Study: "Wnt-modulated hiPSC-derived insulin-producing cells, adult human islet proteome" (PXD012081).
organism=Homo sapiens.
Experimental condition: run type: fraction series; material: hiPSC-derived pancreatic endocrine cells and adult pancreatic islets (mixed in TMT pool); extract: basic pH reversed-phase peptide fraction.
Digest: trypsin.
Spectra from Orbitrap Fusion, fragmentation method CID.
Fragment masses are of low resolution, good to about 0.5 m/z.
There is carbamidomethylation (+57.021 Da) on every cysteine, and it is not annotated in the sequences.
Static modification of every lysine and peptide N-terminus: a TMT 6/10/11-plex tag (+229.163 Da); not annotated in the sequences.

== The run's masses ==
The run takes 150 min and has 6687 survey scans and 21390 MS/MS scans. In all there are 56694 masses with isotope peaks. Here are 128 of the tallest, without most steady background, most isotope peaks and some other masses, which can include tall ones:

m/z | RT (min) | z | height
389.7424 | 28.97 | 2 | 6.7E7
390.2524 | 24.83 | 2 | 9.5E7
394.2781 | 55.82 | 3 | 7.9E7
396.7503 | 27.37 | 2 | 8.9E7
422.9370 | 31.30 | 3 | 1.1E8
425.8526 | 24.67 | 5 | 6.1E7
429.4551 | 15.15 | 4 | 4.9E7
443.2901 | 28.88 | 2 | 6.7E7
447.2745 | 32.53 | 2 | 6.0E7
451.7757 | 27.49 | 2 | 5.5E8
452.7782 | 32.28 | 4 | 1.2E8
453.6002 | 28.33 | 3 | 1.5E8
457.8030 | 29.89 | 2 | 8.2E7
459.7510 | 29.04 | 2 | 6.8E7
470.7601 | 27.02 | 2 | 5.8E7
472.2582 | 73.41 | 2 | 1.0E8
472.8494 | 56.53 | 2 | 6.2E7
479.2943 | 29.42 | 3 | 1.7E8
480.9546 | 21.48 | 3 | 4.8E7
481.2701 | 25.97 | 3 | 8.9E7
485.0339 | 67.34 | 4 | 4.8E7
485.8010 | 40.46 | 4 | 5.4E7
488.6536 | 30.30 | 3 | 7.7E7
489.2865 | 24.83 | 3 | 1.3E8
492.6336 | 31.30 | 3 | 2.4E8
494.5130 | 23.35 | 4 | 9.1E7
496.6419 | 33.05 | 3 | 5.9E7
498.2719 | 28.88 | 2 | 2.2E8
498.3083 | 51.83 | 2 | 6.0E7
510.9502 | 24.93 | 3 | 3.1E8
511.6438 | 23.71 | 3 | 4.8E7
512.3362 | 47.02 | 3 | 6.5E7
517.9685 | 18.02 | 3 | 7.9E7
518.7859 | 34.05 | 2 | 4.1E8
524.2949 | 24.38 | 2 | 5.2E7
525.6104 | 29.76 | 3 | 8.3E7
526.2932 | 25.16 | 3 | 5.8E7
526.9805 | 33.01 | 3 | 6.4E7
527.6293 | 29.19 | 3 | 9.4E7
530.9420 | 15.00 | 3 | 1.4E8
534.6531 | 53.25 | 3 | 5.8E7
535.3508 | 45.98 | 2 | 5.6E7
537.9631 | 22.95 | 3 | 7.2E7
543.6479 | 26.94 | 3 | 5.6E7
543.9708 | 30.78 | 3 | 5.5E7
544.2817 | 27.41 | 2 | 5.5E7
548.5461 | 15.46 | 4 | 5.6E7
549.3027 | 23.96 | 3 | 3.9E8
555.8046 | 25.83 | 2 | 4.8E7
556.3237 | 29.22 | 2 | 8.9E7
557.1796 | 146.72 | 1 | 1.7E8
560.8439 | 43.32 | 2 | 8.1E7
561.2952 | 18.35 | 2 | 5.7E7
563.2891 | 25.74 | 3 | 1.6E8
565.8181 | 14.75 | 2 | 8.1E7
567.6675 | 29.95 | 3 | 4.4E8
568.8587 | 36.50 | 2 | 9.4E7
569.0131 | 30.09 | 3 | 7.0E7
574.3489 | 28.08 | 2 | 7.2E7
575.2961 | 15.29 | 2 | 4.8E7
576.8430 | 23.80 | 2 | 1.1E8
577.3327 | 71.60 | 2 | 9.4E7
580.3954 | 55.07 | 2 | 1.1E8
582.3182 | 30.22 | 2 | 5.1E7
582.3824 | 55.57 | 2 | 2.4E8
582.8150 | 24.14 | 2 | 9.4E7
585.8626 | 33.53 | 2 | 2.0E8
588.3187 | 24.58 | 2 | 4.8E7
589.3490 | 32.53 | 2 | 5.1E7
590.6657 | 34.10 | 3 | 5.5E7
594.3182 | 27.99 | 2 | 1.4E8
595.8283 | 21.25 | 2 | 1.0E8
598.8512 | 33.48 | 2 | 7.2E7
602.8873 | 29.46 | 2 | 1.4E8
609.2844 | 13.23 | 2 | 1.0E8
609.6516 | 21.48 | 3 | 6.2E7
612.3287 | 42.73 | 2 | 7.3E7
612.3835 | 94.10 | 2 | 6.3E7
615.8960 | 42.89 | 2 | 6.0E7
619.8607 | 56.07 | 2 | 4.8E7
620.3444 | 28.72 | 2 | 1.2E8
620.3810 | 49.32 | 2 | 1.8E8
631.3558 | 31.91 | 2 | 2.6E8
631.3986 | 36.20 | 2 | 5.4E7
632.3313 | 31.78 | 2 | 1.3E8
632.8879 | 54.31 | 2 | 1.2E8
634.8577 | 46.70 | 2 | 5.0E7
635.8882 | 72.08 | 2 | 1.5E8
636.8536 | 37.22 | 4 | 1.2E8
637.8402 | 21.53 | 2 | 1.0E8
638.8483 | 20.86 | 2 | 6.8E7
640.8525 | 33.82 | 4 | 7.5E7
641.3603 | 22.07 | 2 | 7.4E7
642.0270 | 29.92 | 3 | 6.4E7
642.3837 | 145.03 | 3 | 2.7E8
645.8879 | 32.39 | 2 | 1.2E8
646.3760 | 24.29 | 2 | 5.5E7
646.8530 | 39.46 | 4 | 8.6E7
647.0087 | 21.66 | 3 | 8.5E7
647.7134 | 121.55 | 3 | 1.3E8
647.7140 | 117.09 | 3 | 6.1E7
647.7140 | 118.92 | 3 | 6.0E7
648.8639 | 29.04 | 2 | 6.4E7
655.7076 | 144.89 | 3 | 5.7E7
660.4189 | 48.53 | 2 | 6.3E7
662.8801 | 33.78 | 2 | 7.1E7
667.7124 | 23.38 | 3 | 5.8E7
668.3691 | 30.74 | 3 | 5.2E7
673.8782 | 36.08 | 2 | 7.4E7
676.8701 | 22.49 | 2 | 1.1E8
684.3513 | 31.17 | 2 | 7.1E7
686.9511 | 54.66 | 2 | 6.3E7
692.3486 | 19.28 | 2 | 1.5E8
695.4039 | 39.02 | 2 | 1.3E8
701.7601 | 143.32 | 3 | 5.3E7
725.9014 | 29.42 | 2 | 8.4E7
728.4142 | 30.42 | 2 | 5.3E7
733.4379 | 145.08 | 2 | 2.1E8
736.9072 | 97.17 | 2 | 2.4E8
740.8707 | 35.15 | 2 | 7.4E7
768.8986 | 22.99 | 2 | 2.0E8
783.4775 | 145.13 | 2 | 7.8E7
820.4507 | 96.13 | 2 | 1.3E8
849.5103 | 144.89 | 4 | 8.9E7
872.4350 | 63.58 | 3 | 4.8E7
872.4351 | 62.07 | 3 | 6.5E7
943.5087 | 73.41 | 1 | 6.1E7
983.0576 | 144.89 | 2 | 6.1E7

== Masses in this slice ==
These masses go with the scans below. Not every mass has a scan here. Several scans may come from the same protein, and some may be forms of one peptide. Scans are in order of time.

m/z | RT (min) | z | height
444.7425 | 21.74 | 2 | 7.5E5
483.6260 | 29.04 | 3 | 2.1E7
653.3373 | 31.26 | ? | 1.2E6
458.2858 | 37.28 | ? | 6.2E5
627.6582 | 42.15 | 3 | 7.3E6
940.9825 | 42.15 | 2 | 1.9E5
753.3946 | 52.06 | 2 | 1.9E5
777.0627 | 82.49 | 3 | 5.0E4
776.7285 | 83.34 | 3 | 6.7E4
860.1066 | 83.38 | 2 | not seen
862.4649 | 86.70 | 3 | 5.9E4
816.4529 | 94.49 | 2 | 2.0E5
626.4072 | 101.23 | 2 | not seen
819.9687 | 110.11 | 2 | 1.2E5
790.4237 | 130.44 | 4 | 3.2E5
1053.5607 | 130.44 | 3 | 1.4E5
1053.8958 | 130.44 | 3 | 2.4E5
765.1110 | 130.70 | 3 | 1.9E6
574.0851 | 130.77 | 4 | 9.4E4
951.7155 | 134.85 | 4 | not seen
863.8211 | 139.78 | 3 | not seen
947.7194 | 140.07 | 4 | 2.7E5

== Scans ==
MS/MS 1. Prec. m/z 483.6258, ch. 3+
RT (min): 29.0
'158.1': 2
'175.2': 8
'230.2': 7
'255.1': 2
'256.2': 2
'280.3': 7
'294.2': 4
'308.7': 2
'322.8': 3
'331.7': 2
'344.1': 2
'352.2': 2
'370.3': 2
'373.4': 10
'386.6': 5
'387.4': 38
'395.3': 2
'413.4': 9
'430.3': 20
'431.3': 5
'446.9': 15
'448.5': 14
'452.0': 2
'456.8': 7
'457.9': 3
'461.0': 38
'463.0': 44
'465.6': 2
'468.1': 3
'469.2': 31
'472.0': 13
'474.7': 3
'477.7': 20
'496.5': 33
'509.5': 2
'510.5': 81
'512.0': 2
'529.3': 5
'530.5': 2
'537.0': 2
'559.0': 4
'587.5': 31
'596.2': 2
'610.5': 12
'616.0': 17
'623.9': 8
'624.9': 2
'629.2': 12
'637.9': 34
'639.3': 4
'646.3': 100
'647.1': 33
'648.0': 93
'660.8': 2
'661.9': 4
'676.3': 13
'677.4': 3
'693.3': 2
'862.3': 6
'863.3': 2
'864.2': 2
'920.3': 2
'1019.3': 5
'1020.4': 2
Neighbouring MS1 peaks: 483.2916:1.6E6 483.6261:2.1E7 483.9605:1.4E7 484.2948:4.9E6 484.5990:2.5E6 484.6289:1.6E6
Assigned peaks: b5^2 (510.5), b3^2 (387.4), b4^2 (461.0), b8^2 (637.9), b1 or b7^2 (587.5), y4 (430.3), precursor-H2O^3 (477.7), y6 (676.3), b8-H2O^2 (629.2), y4-NH3 (413.4), y1 (175.2), y8 (862.3), y5 (529.3), y4 iso1 (431.3), b1^2 (294.2), b6^2 (559.0), y6 iso1 (677.4), b2^2 (322.8), y8 iso1 (863.3)
Peptide call: KGEFVPGTR [very strong]
From: RNA-binding protein Nova-1 (NOVA1, P51513)

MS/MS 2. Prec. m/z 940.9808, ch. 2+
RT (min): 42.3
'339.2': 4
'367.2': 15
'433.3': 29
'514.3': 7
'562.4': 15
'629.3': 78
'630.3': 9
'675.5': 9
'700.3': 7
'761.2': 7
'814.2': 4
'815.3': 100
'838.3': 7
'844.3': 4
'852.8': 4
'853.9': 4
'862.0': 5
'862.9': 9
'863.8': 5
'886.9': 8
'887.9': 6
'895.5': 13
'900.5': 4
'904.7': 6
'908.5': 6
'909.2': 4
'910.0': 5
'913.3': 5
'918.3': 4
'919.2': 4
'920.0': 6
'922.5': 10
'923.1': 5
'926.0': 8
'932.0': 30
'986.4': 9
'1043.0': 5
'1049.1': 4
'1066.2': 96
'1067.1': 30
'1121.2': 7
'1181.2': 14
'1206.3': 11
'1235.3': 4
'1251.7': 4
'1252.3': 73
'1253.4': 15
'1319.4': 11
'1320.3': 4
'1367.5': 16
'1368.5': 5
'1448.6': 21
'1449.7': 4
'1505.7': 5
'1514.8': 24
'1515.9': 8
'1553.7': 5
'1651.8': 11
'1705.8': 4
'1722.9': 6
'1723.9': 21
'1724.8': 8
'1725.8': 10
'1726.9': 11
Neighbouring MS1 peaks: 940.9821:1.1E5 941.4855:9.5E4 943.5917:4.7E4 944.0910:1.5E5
Assigned peaks: b5 (815.3), y8 (1066.2), b3 (629.3), y10 (1252.3), precursor-H2O^2 (932.0), y8 iso1 (1067.1), y2 (433.3), y12 (1514.8), b11 (1448.6), y11 (1367.5), y10 iso1 (1253.4), b1 (367.2), y3 (562.4), y6 (895.5), b10 (1319.4), b9 (1206.3), y4 (675.5), b3 iso1 (630.3), b7 (986.4), y12 iso1 (1515.9), y5 (838.3), b2 (514.3), b4 (700.3), y11 iso1 (1368.5), b12 (1505.7), b10 iso1 (1320.3), b11 iso1 (1449.7), a1 (339.2)
Peptide call: HFDADGNGYIEGK [very strong]
From: Calretinin (CALB2, P22676)

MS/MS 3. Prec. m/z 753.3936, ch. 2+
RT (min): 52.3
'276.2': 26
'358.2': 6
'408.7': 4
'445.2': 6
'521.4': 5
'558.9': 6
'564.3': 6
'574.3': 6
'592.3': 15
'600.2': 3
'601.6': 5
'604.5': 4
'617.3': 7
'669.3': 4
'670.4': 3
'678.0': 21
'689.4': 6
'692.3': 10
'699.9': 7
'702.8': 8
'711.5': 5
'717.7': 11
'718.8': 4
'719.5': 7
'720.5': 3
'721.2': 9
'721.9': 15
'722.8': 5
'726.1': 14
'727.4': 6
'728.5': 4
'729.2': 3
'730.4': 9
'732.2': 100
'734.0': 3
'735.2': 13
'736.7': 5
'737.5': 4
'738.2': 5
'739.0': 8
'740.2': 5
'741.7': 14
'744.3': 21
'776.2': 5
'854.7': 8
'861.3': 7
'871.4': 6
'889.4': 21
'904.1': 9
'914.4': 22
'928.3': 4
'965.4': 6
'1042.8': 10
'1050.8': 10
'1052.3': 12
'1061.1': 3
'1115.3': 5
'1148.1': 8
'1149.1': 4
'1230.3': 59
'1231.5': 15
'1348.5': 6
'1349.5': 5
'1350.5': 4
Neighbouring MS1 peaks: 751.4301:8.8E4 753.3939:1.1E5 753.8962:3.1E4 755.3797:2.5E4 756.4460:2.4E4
Assigned peaks: y2 (276.2), y8 (914.4), b6 (889.4), precursor-H2O^2 (744.3), b3 (592.3), y6 (730.4), y5 (617.3), b3-H2O (574.3), b1 (358.2), a3 (564.3), b2 (445.2), b4 (689.4), b6-H2O (871.4), y5-NH3 (600.2)
Peptide call: QSFPSLPEDTR [very strong]
From: Protein NDNF (NDNF, Q8TB73)

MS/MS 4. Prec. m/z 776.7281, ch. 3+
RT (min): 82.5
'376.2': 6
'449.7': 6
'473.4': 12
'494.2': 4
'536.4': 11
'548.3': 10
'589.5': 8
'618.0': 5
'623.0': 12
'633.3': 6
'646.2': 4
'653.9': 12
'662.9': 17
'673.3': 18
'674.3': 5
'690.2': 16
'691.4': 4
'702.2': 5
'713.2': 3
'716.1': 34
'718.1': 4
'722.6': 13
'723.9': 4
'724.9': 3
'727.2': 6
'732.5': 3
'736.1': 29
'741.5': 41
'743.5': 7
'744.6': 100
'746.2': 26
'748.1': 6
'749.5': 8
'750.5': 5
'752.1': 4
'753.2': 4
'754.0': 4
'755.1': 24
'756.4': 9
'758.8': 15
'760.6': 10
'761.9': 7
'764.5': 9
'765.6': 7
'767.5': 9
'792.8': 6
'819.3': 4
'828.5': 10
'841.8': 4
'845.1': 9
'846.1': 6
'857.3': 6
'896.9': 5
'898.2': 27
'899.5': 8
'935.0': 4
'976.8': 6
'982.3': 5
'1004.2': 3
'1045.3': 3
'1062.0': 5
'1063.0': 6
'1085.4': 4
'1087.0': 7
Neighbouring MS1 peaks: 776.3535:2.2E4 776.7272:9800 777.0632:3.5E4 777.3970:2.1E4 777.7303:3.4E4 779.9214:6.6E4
Assigned peaks: y4 (744.6), y10^2 (716.1), y3 (673.3), b10^2 (662.9), b10-H2O^2 (653.9), y2 (536.4), b13^2 (828.5), b8^2 (548.3), y11-H2O^2 (764.5), y1 (376.2), b14^2 (896.9), y3 iso1 (674.3), b4 (646.2), y14^2 (935.0)
Peptide call: TEGEHDPVTEFIAHCK [very strong]
From: Negative elongation factor C/D (NELFCD, Q8IXH7)

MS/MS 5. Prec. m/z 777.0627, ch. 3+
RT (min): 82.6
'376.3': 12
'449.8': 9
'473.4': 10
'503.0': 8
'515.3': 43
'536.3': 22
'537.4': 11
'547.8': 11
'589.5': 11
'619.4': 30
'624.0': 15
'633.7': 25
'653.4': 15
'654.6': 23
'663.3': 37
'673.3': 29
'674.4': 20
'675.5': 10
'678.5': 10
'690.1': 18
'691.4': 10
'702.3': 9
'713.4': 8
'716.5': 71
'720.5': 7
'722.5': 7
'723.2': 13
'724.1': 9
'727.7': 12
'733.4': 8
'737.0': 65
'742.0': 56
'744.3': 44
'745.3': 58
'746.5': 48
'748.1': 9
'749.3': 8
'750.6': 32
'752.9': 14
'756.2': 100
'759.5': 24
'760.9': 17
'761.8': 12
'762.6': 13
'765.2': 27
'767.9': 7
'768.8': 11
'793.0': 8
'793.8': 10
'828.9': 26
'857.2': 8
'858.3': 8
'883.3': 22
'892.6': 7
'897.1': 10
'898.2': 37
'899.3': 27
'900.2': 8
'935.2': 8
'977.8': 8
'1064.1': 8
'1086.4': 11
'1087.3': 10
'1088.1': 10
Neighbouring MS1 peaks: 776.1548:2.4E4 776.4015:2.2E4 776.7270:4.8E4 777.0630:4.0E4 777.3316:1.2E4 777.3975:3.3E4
Assigned peaks: y4 (744.3), b6 (898.2), b10^2 (663.3), y3 (673.3), y2 (536.3), y1 (376.3), b8^2 (547.8), y2 iso1 (537.4), b14^2 (897.1), b6^2 (449.8), b12^2 (793.0), y5 (857.2), y6^2 (503.0), y14^2 (935.2)
Peptide call: TEGEHDPVTEFIAHCK selected as M+1 [very strong]
From: Negative elongation factor C/D (NELFCD, Q8IXH7)

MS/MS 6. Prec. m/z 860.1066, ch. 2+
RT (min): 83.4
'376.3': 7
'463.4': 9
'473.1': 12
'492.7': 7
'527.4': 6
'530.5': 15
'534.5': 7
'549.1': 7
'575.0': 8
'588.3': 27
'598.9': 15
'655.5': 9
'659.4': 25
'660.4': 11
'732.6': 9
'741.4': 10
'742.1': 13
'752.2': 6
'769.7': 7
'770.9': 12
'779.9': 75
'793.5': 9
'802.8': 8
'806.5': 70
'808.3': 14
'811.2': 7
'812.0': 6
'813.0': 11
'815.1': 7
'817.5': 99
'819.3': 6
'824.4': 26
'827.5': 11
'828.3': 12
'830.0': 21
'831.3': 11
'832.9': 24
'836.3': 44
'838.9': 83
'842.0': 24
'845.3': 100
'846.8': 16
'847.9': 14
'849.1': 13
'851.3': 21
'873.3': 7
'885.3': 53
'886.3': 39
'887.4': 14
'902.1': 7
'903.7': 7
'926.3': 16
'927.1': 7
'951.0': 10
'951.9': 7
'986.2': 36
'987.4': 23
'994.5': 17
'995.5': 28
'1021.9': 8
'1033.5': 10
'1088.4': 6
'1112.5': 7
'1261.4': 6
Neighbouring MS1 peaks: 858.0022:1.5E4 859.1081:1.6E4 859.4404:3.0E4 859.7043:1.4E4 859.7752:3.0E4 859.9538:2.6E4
Assigned peaks: nothing assigned
Peptide call: not identified

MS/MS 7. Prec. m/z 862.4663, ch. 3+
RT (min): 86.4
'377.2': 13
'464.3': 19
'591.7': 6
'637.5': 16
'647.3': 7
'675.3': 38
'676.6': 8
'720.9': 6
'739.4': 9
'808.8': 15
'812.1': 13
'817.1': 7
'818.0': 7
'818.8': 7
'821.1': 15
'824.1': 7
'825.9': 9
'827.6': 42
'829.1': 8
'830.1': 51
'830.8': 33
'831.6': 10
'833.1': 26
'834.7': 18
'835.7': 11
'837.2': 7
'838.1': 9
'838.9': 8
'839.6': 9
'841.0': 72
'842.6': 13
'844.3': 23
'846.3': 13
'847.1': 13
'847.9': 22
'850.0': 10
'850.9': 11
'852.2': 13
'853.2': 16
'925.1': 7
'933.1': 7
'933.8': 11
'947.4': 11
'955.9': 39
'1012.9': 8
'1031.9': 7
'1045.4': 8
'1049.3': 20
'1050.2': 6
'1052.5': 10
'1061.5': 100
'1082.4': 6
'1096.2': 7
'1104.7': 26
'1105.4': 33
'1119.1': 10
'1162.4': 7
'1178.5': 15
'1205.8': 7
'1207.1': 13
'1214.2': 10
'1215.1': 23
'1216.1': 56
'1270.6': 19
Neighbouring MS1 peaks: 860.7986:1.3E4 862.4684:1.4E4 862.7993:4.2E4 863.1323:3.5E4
Assigned peaks: y19^2 (1061.5), y17^2 (955.9), b4 (675.3), y20^2 (1105.4), y9 (1049.3), b2 (464.3), b1 (377.2), b18^2 (1119.1), y18^2 (1012.9), a4 (647.3), y20-H2O^2 (1096.2), y9 iso1 (1050.2)
Peptide call: FSPNPPQQGAVR(me2)PQTLNFSSR [moderate]
From: Chromodomain-helicase-DNA-binding protein 7 (CHD7, Q9P2D1), if the peptide is right

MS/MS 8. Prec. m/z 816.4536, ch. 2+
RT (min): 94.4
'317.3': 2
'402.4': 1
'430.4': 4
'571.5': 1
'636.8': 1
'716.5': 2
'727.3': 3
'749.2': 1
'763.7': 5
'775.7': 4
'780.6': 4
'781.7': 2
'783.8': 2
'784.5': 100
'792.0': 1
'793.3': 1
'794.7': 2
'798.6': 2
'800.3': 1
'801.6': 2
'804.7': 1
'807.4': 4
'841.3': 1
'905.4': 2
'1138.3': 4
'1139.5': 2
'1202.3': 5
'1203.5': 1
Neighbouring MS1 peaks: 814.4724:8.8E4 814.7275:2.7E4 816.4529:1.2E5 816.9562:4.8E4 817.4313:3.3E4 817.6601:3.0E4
Assigned peaks: y11 (1202.3), b2 (430.4), precursor-H2O^2 (807.4), b5 (727.3), y11 iso1 (1203.5)
Peptide call: SLPAELGNM(ox)VSLR [strong]
From: CCR4-NOT transcription complex subunit 6-like (CNOT6L, Q96LI5) (or a close relative)

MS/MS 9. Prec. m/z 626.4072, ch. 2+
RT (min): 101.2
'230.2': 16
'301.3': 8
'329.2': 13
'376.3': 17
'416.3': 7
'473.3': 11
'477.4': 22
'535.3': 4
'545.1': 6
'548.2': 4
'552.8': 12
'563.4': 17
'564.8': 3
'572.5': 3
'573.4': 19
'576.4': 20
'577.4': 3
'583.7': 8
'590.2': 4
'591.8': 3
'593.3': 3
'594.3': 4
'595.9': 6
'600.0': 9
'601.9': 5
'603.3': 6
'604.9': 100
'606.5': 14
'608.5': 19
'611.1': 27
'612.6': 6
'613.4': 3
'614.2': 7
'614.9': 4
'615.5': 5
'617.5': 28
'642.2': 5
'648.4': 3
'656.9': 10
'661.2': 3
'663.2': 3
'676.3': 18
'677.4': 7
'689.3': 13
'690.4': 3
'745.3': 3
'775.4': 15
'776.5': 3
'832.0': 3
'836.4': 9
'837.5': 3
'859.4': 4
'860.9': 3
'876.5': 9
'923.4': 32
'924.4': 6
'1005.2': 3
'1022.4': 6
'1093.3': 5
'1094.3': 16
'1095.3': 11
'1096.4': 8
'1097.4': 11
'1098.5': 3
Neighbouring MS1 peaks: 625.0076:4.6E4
Assigned peaks: y6 (923.4), precursor-H2O^2 (617.5), y2 (477.4), y3 (576.4), b4 (676.3), b3 (563.4), y1 (376.3), b5 (775.4), y4 (689.3), b1 (329.2), y5 (836.4), b6 (876.5), a1 (301.3), b4 iso1 (677.4), b2 (416.3), y6 iso1 (924.4), a3 (535.3), y5 iso1 (837.5), b5 iso1 (776.5), y3 iso1 (577.4), y4 iso1 (690.4)
Peptide call: VSFLVTK [very strong]
From: Cytosolic carboxypeptidase 1 (AGTPBP1, Q9UPW5)

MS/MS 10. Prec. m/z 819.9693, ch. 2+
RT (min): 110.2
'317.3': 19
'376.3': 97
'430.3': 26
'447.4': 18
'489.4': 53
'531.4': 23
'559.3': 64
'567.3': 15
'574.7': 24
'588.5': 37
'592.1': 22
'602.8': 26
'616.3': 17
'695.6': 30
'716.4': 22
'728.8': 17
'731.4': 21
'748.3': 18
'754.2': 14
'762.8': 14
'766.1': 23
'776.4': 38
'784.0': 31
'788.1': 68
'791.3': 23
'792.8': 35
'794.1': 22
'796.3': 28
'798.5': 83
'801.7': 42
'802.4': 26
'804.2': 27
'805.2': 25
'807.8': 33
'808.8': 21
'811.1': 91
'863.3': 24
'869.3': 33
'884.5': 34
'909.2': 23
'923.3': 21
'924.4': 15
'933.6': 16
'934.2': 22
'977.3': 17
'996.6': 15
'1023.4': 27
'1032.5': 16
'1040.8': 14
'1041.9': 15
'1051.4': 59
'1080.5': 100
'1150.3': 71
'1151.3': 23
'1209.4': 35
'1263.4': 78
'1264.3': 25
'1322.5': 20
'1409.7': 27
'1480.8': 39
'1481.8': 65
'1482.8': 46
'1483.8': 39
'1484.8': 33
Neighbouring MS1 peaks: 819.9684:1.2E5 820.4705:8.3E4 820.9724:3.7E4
Assigned peaks: y7 (1080.5), y1 (376.3), precursor-H2O^2 (811.1), b9 (1263.4), b8 (1150.3), b3 (559.3), b7 (1051.4), y2 (489.4), b5 (776.4), y3 (588.5), y8 (1209.4), y6 (1023.4), b2 (430.3), b9 iso1 (1264.3), y5 (863.3), b8 iso1 (1151.3), a3 (531.4), y4 (716.4), b6 (923.3), y9 (1322.5), b1 (317.3), a5 (748.3), b4 (616.3), b6 iso1 (924.4)
Peptide call: SLEGCFQVIK [very strong]
From: Ubiquitin-like modifier-activating enzyme 6 (UBA6, A0AVT1)

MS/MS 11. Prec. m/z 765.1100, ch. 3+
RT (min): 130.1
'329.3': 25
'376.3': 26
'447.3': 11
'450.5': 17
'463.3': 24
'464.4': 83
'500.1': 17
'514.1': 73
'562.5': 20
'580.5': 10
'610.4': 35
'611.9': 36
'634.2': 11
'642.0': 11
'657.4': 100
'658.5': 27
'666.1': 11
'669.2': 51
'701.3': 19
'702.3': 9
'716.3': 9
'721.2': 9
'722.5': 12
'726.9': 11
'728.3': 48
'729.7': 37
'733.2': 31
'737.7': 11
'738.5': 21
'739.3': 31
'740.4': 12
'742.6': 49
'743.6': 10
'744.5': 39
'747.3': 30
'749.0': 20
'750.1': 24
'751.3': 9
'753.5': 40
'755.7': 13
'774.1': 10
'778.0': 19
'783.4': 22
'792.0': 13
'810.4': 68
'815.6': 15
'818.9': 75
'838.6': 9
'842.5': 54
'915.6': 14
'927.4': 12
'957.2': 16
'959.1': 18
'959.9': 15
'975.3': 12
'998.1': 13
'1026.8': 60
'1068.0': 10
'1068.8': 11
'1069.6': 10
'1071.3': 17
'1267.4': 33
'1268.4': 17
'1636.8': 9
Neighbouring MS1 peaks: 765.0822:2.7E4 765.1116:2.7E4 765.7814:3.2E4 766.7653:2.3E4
Assigned peaks: b4^2 (464.4), b5^2 (514.1), y5 (810.4), b5 (1026.8), b11^2 (842.5), b8^2 (669.2), b9^2 (742.6), b7^2 (611.9), y3 (610.4), y4 (739.3), y1 (376.3), y2 (463.3), b6^2 (562.5), b2 (701.3), b10^2 (778.0), y4 iso1 (740.4), b4 (927.4), y9^2 (634.2), b2 iso1 (702.3)
Peptide call: KNPEVPVNFAEFSK [very strong]
From: High mobility group protein B3 (HMGB3, O15347)

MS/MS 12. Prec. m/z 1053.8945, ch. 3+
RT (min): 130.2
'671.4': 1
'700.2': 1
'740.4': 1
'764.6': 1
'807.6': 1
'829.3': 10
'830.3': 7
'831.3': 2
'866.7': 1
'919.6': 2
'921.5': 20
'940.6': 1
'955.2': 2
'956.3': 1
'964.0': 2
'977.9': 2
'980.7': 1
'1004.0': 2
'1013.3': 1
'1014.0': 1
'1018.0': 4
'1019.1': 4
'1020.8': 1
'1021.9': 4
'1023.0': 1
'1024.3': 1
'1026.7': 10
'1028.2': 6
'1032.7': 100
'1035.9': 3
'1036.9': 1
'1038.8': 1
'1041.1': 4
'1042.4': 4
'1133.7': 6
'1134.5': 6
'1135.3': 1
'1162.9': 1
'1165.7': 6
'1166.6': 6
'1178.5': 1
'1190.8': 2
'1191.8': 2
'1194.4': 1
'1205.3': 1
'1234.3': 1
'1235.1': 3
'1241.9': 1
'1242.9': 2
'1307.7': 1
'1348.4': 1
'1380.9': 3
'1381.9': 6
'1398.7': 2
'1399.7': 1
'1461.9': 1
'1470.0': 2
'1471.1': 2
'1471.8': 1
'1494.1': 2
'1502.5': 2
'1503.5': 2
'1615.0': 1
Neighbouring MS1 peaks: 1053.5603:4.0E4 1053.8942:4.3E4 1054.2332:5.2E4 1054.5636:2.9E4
Assigned peaks: y7 (829.3), y7 iso1 (830.3), y9 (1041.1)
Peptide call: AVM(ox)EQSGAWVQLSQKPDGINLQER selected as M+1 [weak] / AVM(ox)EQSGAWVQLSQKPDGIN(deam)LQER [very weak]
From: RNA-binding protein Nova-1 (NOVA1, P51513), if the peptide is right

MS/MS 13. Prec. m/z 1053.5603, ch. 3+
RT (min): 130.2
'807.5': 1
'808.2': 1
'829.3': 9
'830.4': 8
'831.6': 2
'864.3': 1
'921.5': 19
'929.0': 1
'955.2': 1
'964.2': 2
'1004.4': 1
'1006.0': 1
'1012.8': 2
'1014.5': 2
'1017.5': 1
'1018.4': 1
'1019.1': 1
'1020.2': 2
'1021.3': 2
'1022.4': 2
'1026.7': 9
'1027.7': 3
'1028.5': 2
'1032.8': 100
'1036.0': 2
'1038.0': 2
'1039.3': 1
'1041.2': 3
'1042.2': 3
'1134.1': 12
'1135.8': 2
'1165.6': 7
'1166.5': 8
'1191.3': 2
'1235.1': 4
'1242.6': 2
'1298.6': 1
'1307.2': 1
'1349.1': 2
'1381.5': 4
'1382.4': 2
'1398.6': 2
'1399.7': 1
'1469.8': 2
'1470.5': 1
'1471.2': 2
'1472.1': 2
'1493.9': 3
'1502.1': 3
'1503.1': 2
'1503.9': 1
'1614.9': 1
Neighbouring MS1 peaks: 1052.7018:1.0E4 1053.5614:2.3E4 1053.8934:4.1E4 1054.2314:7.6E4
Assigned peaks: y7 (829.3), b17^2 (1165.6)
Peptide call: AVM(ox)EQSGAWVQLSQKPDGINLQER [strong]
From: RNA-binding protein Nova-1 (NOVA1, P51513)

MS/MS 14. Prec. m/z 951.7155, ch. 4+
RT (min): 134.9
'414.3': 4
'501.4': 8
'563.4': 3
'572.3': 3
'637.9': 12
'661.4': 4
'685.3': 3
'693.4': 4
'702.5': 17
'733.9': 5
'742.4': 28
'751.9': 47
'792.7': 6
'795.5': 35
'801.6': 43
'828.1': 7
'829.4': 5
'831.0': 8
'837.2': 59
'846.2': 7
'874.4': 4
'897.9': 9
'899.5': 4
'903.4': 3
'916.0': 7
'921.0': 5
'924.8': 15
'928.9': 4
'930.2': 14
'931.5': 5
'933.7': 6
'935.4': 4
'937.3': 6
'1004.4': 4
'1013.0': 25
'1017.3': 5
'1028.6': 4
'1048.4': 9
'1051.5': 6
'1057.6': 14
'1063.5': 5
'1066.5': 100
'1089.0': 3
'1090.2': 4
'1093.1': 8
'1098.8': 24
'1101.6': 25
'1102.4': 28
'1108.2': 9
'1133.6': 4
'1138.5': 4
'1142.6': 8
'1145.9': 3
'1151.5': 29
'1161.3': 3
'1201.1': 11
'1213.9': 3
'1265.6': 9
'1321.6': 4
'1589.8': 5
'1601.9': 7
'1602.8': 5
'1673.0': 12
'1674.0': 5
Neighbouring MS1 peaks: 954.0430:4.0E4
Assigned peaks: y22^2 (1066.5), b16^2 (837.2), b14^2 (751.9), b15^2 or a7 (801.6), y16^2 (795.5), y10 (1151.5), b6 (742.4), y23^2 (1102.4), b13^2 (702.5), y19^2 (924.8), y22-H2O^2 (1057.6), b12^2 (637.9), b16 (1673.0), y25^2 (1201.1), y26^2 (1265.6), b22^2 (1108.2), b3 (501.4), y23-H2O^2 (1093.1), y24-H2O^2 (1142.6), y17^2 (831.0), y19-H2O^2 (916.0), b15 (1601.9), y8 (937.3), y16 (1589.8), b7 (829.4), b15 iso1 (1602.8), b16 iso1 (1674.0), b21-H2O^2 (1063.5), y18^2 (874.4), b2 (414.3), y12 (1321.6), y12^2 (661.4), b5 (685.3), b25^2 (1213.9)
Peptide call: LASPSGSTSSGLEVVAPEGTSAPGGGP(ox)GTLDDSATICR [moderate]
From: Transcription intermediary factor 1-beta (TRIM28, Q13263), if the peptide is right

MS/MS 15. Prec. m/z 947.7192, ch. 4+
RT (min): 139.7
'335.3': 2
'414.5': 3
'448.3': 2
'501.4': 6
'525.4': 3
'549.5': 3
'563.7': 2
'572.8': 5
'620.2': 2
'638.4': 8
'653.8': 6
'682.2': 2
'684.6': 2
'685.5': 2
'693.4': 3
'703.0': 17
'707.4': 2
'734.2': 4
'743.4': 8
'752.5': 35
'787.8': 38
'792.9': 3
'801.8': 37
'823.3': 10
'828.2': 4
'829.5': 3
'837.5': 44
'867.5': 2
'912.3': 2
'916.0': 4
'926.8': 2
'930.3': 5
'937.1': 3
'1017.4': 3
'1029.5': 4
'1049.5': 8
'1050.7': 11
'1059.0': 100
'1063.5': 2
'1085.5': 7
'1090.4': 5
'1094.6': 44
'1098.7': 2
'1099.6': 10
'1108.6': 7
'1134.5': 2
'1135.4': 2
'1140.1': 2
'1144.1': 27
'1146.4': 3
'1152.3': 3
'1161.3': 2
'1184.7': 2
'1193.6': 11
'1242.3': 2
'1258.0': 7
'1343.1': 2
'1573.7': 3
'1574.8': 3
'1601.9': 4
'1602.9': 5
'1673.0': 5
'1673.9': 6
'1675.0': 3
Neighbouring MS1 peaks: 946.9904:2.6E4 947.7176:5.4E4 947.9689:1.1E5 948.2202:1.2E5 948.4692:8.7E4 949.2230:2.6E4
Assigned peaks: y16^2 (787.8), b15^2 (801.8), y9 (1050.7), y17^2 (823.3), b16 iso1 (1673.9), b3 (501.4), b16 (1673.0), b15 iso1 (1602.9), b15 (1601.9), y4 (549.5), b7 (829.5), b2 (414.5), b9 (1017.4), y16 (1573.7), y5 (620.2), b26^2 (1242.3), y3 (448.3), b5 (685.5), y2 (335.3), y6 (707.4)
Peptide call: LASPSGSTSSGLEVVAPEGTSAPGGGPGTLDDSATICR [very strong]
From: Transcription intermediary factor 1-beta (TRIM28, Q13263)

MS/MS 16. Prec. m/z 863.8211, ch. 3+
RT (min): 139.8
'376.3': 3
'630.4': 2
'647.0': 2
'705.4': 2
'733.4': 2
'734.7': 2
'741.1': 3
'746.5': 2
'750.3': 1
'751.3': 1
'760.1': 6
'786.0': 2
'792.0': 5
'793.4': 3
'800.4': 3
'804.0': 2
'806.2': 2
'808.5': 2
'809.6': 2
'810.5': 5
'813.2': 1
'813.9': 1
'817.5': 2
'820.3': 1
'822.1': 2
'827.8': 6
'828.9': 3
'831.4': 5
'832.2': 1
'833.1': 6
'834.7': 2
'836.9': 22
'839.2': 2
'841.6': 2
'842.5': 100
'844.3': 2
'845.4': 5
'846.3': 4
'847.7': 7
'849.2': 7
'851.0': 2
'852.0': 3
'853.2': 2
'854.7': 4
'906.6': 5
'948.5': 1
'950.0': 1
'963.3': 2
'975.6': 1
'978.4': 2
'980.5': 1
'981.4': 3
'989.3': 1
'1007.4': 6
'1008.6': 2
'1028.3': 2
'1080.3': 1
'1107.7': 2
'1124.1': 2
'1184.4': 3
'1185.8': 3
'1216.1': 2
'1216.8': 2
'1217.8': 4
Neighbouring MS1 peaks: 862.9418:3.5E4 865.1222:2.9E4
Assigned peaks: y10^2 (842.5), b7 (1007.4), b6 (906.6), y9^2 (792.0), y1 (376.3), b5 (793.4), b15^2 (1107.7), b4 (630.4), b7 iso1 (1008.6)
Peptide call: LASEYLTPEEM(ox)VTFKK [very strong]
From: U4/U6.U5 tri-snRNP-associated protein 1 (SART1, O43290)

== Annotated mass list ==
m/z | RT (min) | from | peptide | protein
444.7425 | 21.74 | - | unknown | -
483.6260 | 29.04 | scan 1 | KGEFVPGTR | NOVA1
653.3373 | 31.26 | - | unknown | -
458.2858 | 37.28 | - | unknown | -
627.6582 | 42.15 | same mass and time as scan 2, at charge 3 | HFDADGNGYIEGK | CALB2
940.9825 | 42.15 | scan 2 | HFDADGNGYIEGK | CALB2
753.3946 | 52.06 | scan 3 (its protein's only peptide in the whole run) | QSFPSLPEDTR | NDNF (rests on one peptide)
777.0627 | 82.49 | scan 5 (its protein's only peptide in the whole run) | TEGEHDPVTEFIAHCK selected as M+1 | NELFCD (rests on one peptide)
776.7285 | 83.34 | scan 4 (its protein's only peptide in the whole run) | TEGEHDPVTEFIAHCK | NELFCD (rests on one peptide)
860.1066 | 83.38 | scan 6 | unknown | -
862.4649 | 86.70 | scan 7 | FSPNPPQQGAVR(me2)PQTLNFSSR (uncertain) | CHD7, if the peptide is right
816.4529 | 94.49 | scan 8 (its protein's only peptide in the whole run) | SLPAELGNM(ox)VSLR | CNOT6L (or a close relative) (rests on one peptide)
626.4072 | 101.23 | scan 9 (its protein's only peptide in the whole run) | VSFLVTK | AGTPBP1 (rests on one peptide)
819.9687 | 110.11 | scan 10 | SLEGCFQVIK | UBA6
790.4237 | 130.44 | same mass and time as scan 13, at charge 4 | AVM(ox)EQSGAWVQLSQKPDGINLQER | NOVA1
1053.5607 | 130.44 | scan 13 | AVM(ox)EQSGAWVQLSQKPDGINLQER | NOVA1
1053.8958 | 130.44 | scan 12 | AVM(ox)EQSGAWVQLSQKPDGINLQER selected as M+1 (uncertain) | NOVA1, if the peptide is right
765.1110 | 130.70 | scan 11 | KNPEVPVNFAEFSK | HMGB3
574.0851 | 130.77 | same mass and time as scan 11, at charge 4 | KNPEVPVNFAEFSK | HMGB3
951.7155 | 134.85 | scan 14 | LASPSGSTSSGLEVVAPEGTSAPGGGP(ox)GTLDDSATICR (uncertain) | TRIM28, if the peptide is right
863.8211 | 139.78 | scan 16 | LASEYLTPEEM(ox)VTFKK | SART1
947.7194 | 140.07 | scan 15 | LASPSGSTSSGLEVVAPEGTSAPGGGPGTLDDSATICR | TRIM28

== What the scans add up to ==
- Scans 1 and 13: 2 peptides of RNA-binding protein Nova-1 (NOVA1, P51513). These scans cover residues 196-219 and 460-468 of its 507 residues. Scan 12 may belong here too.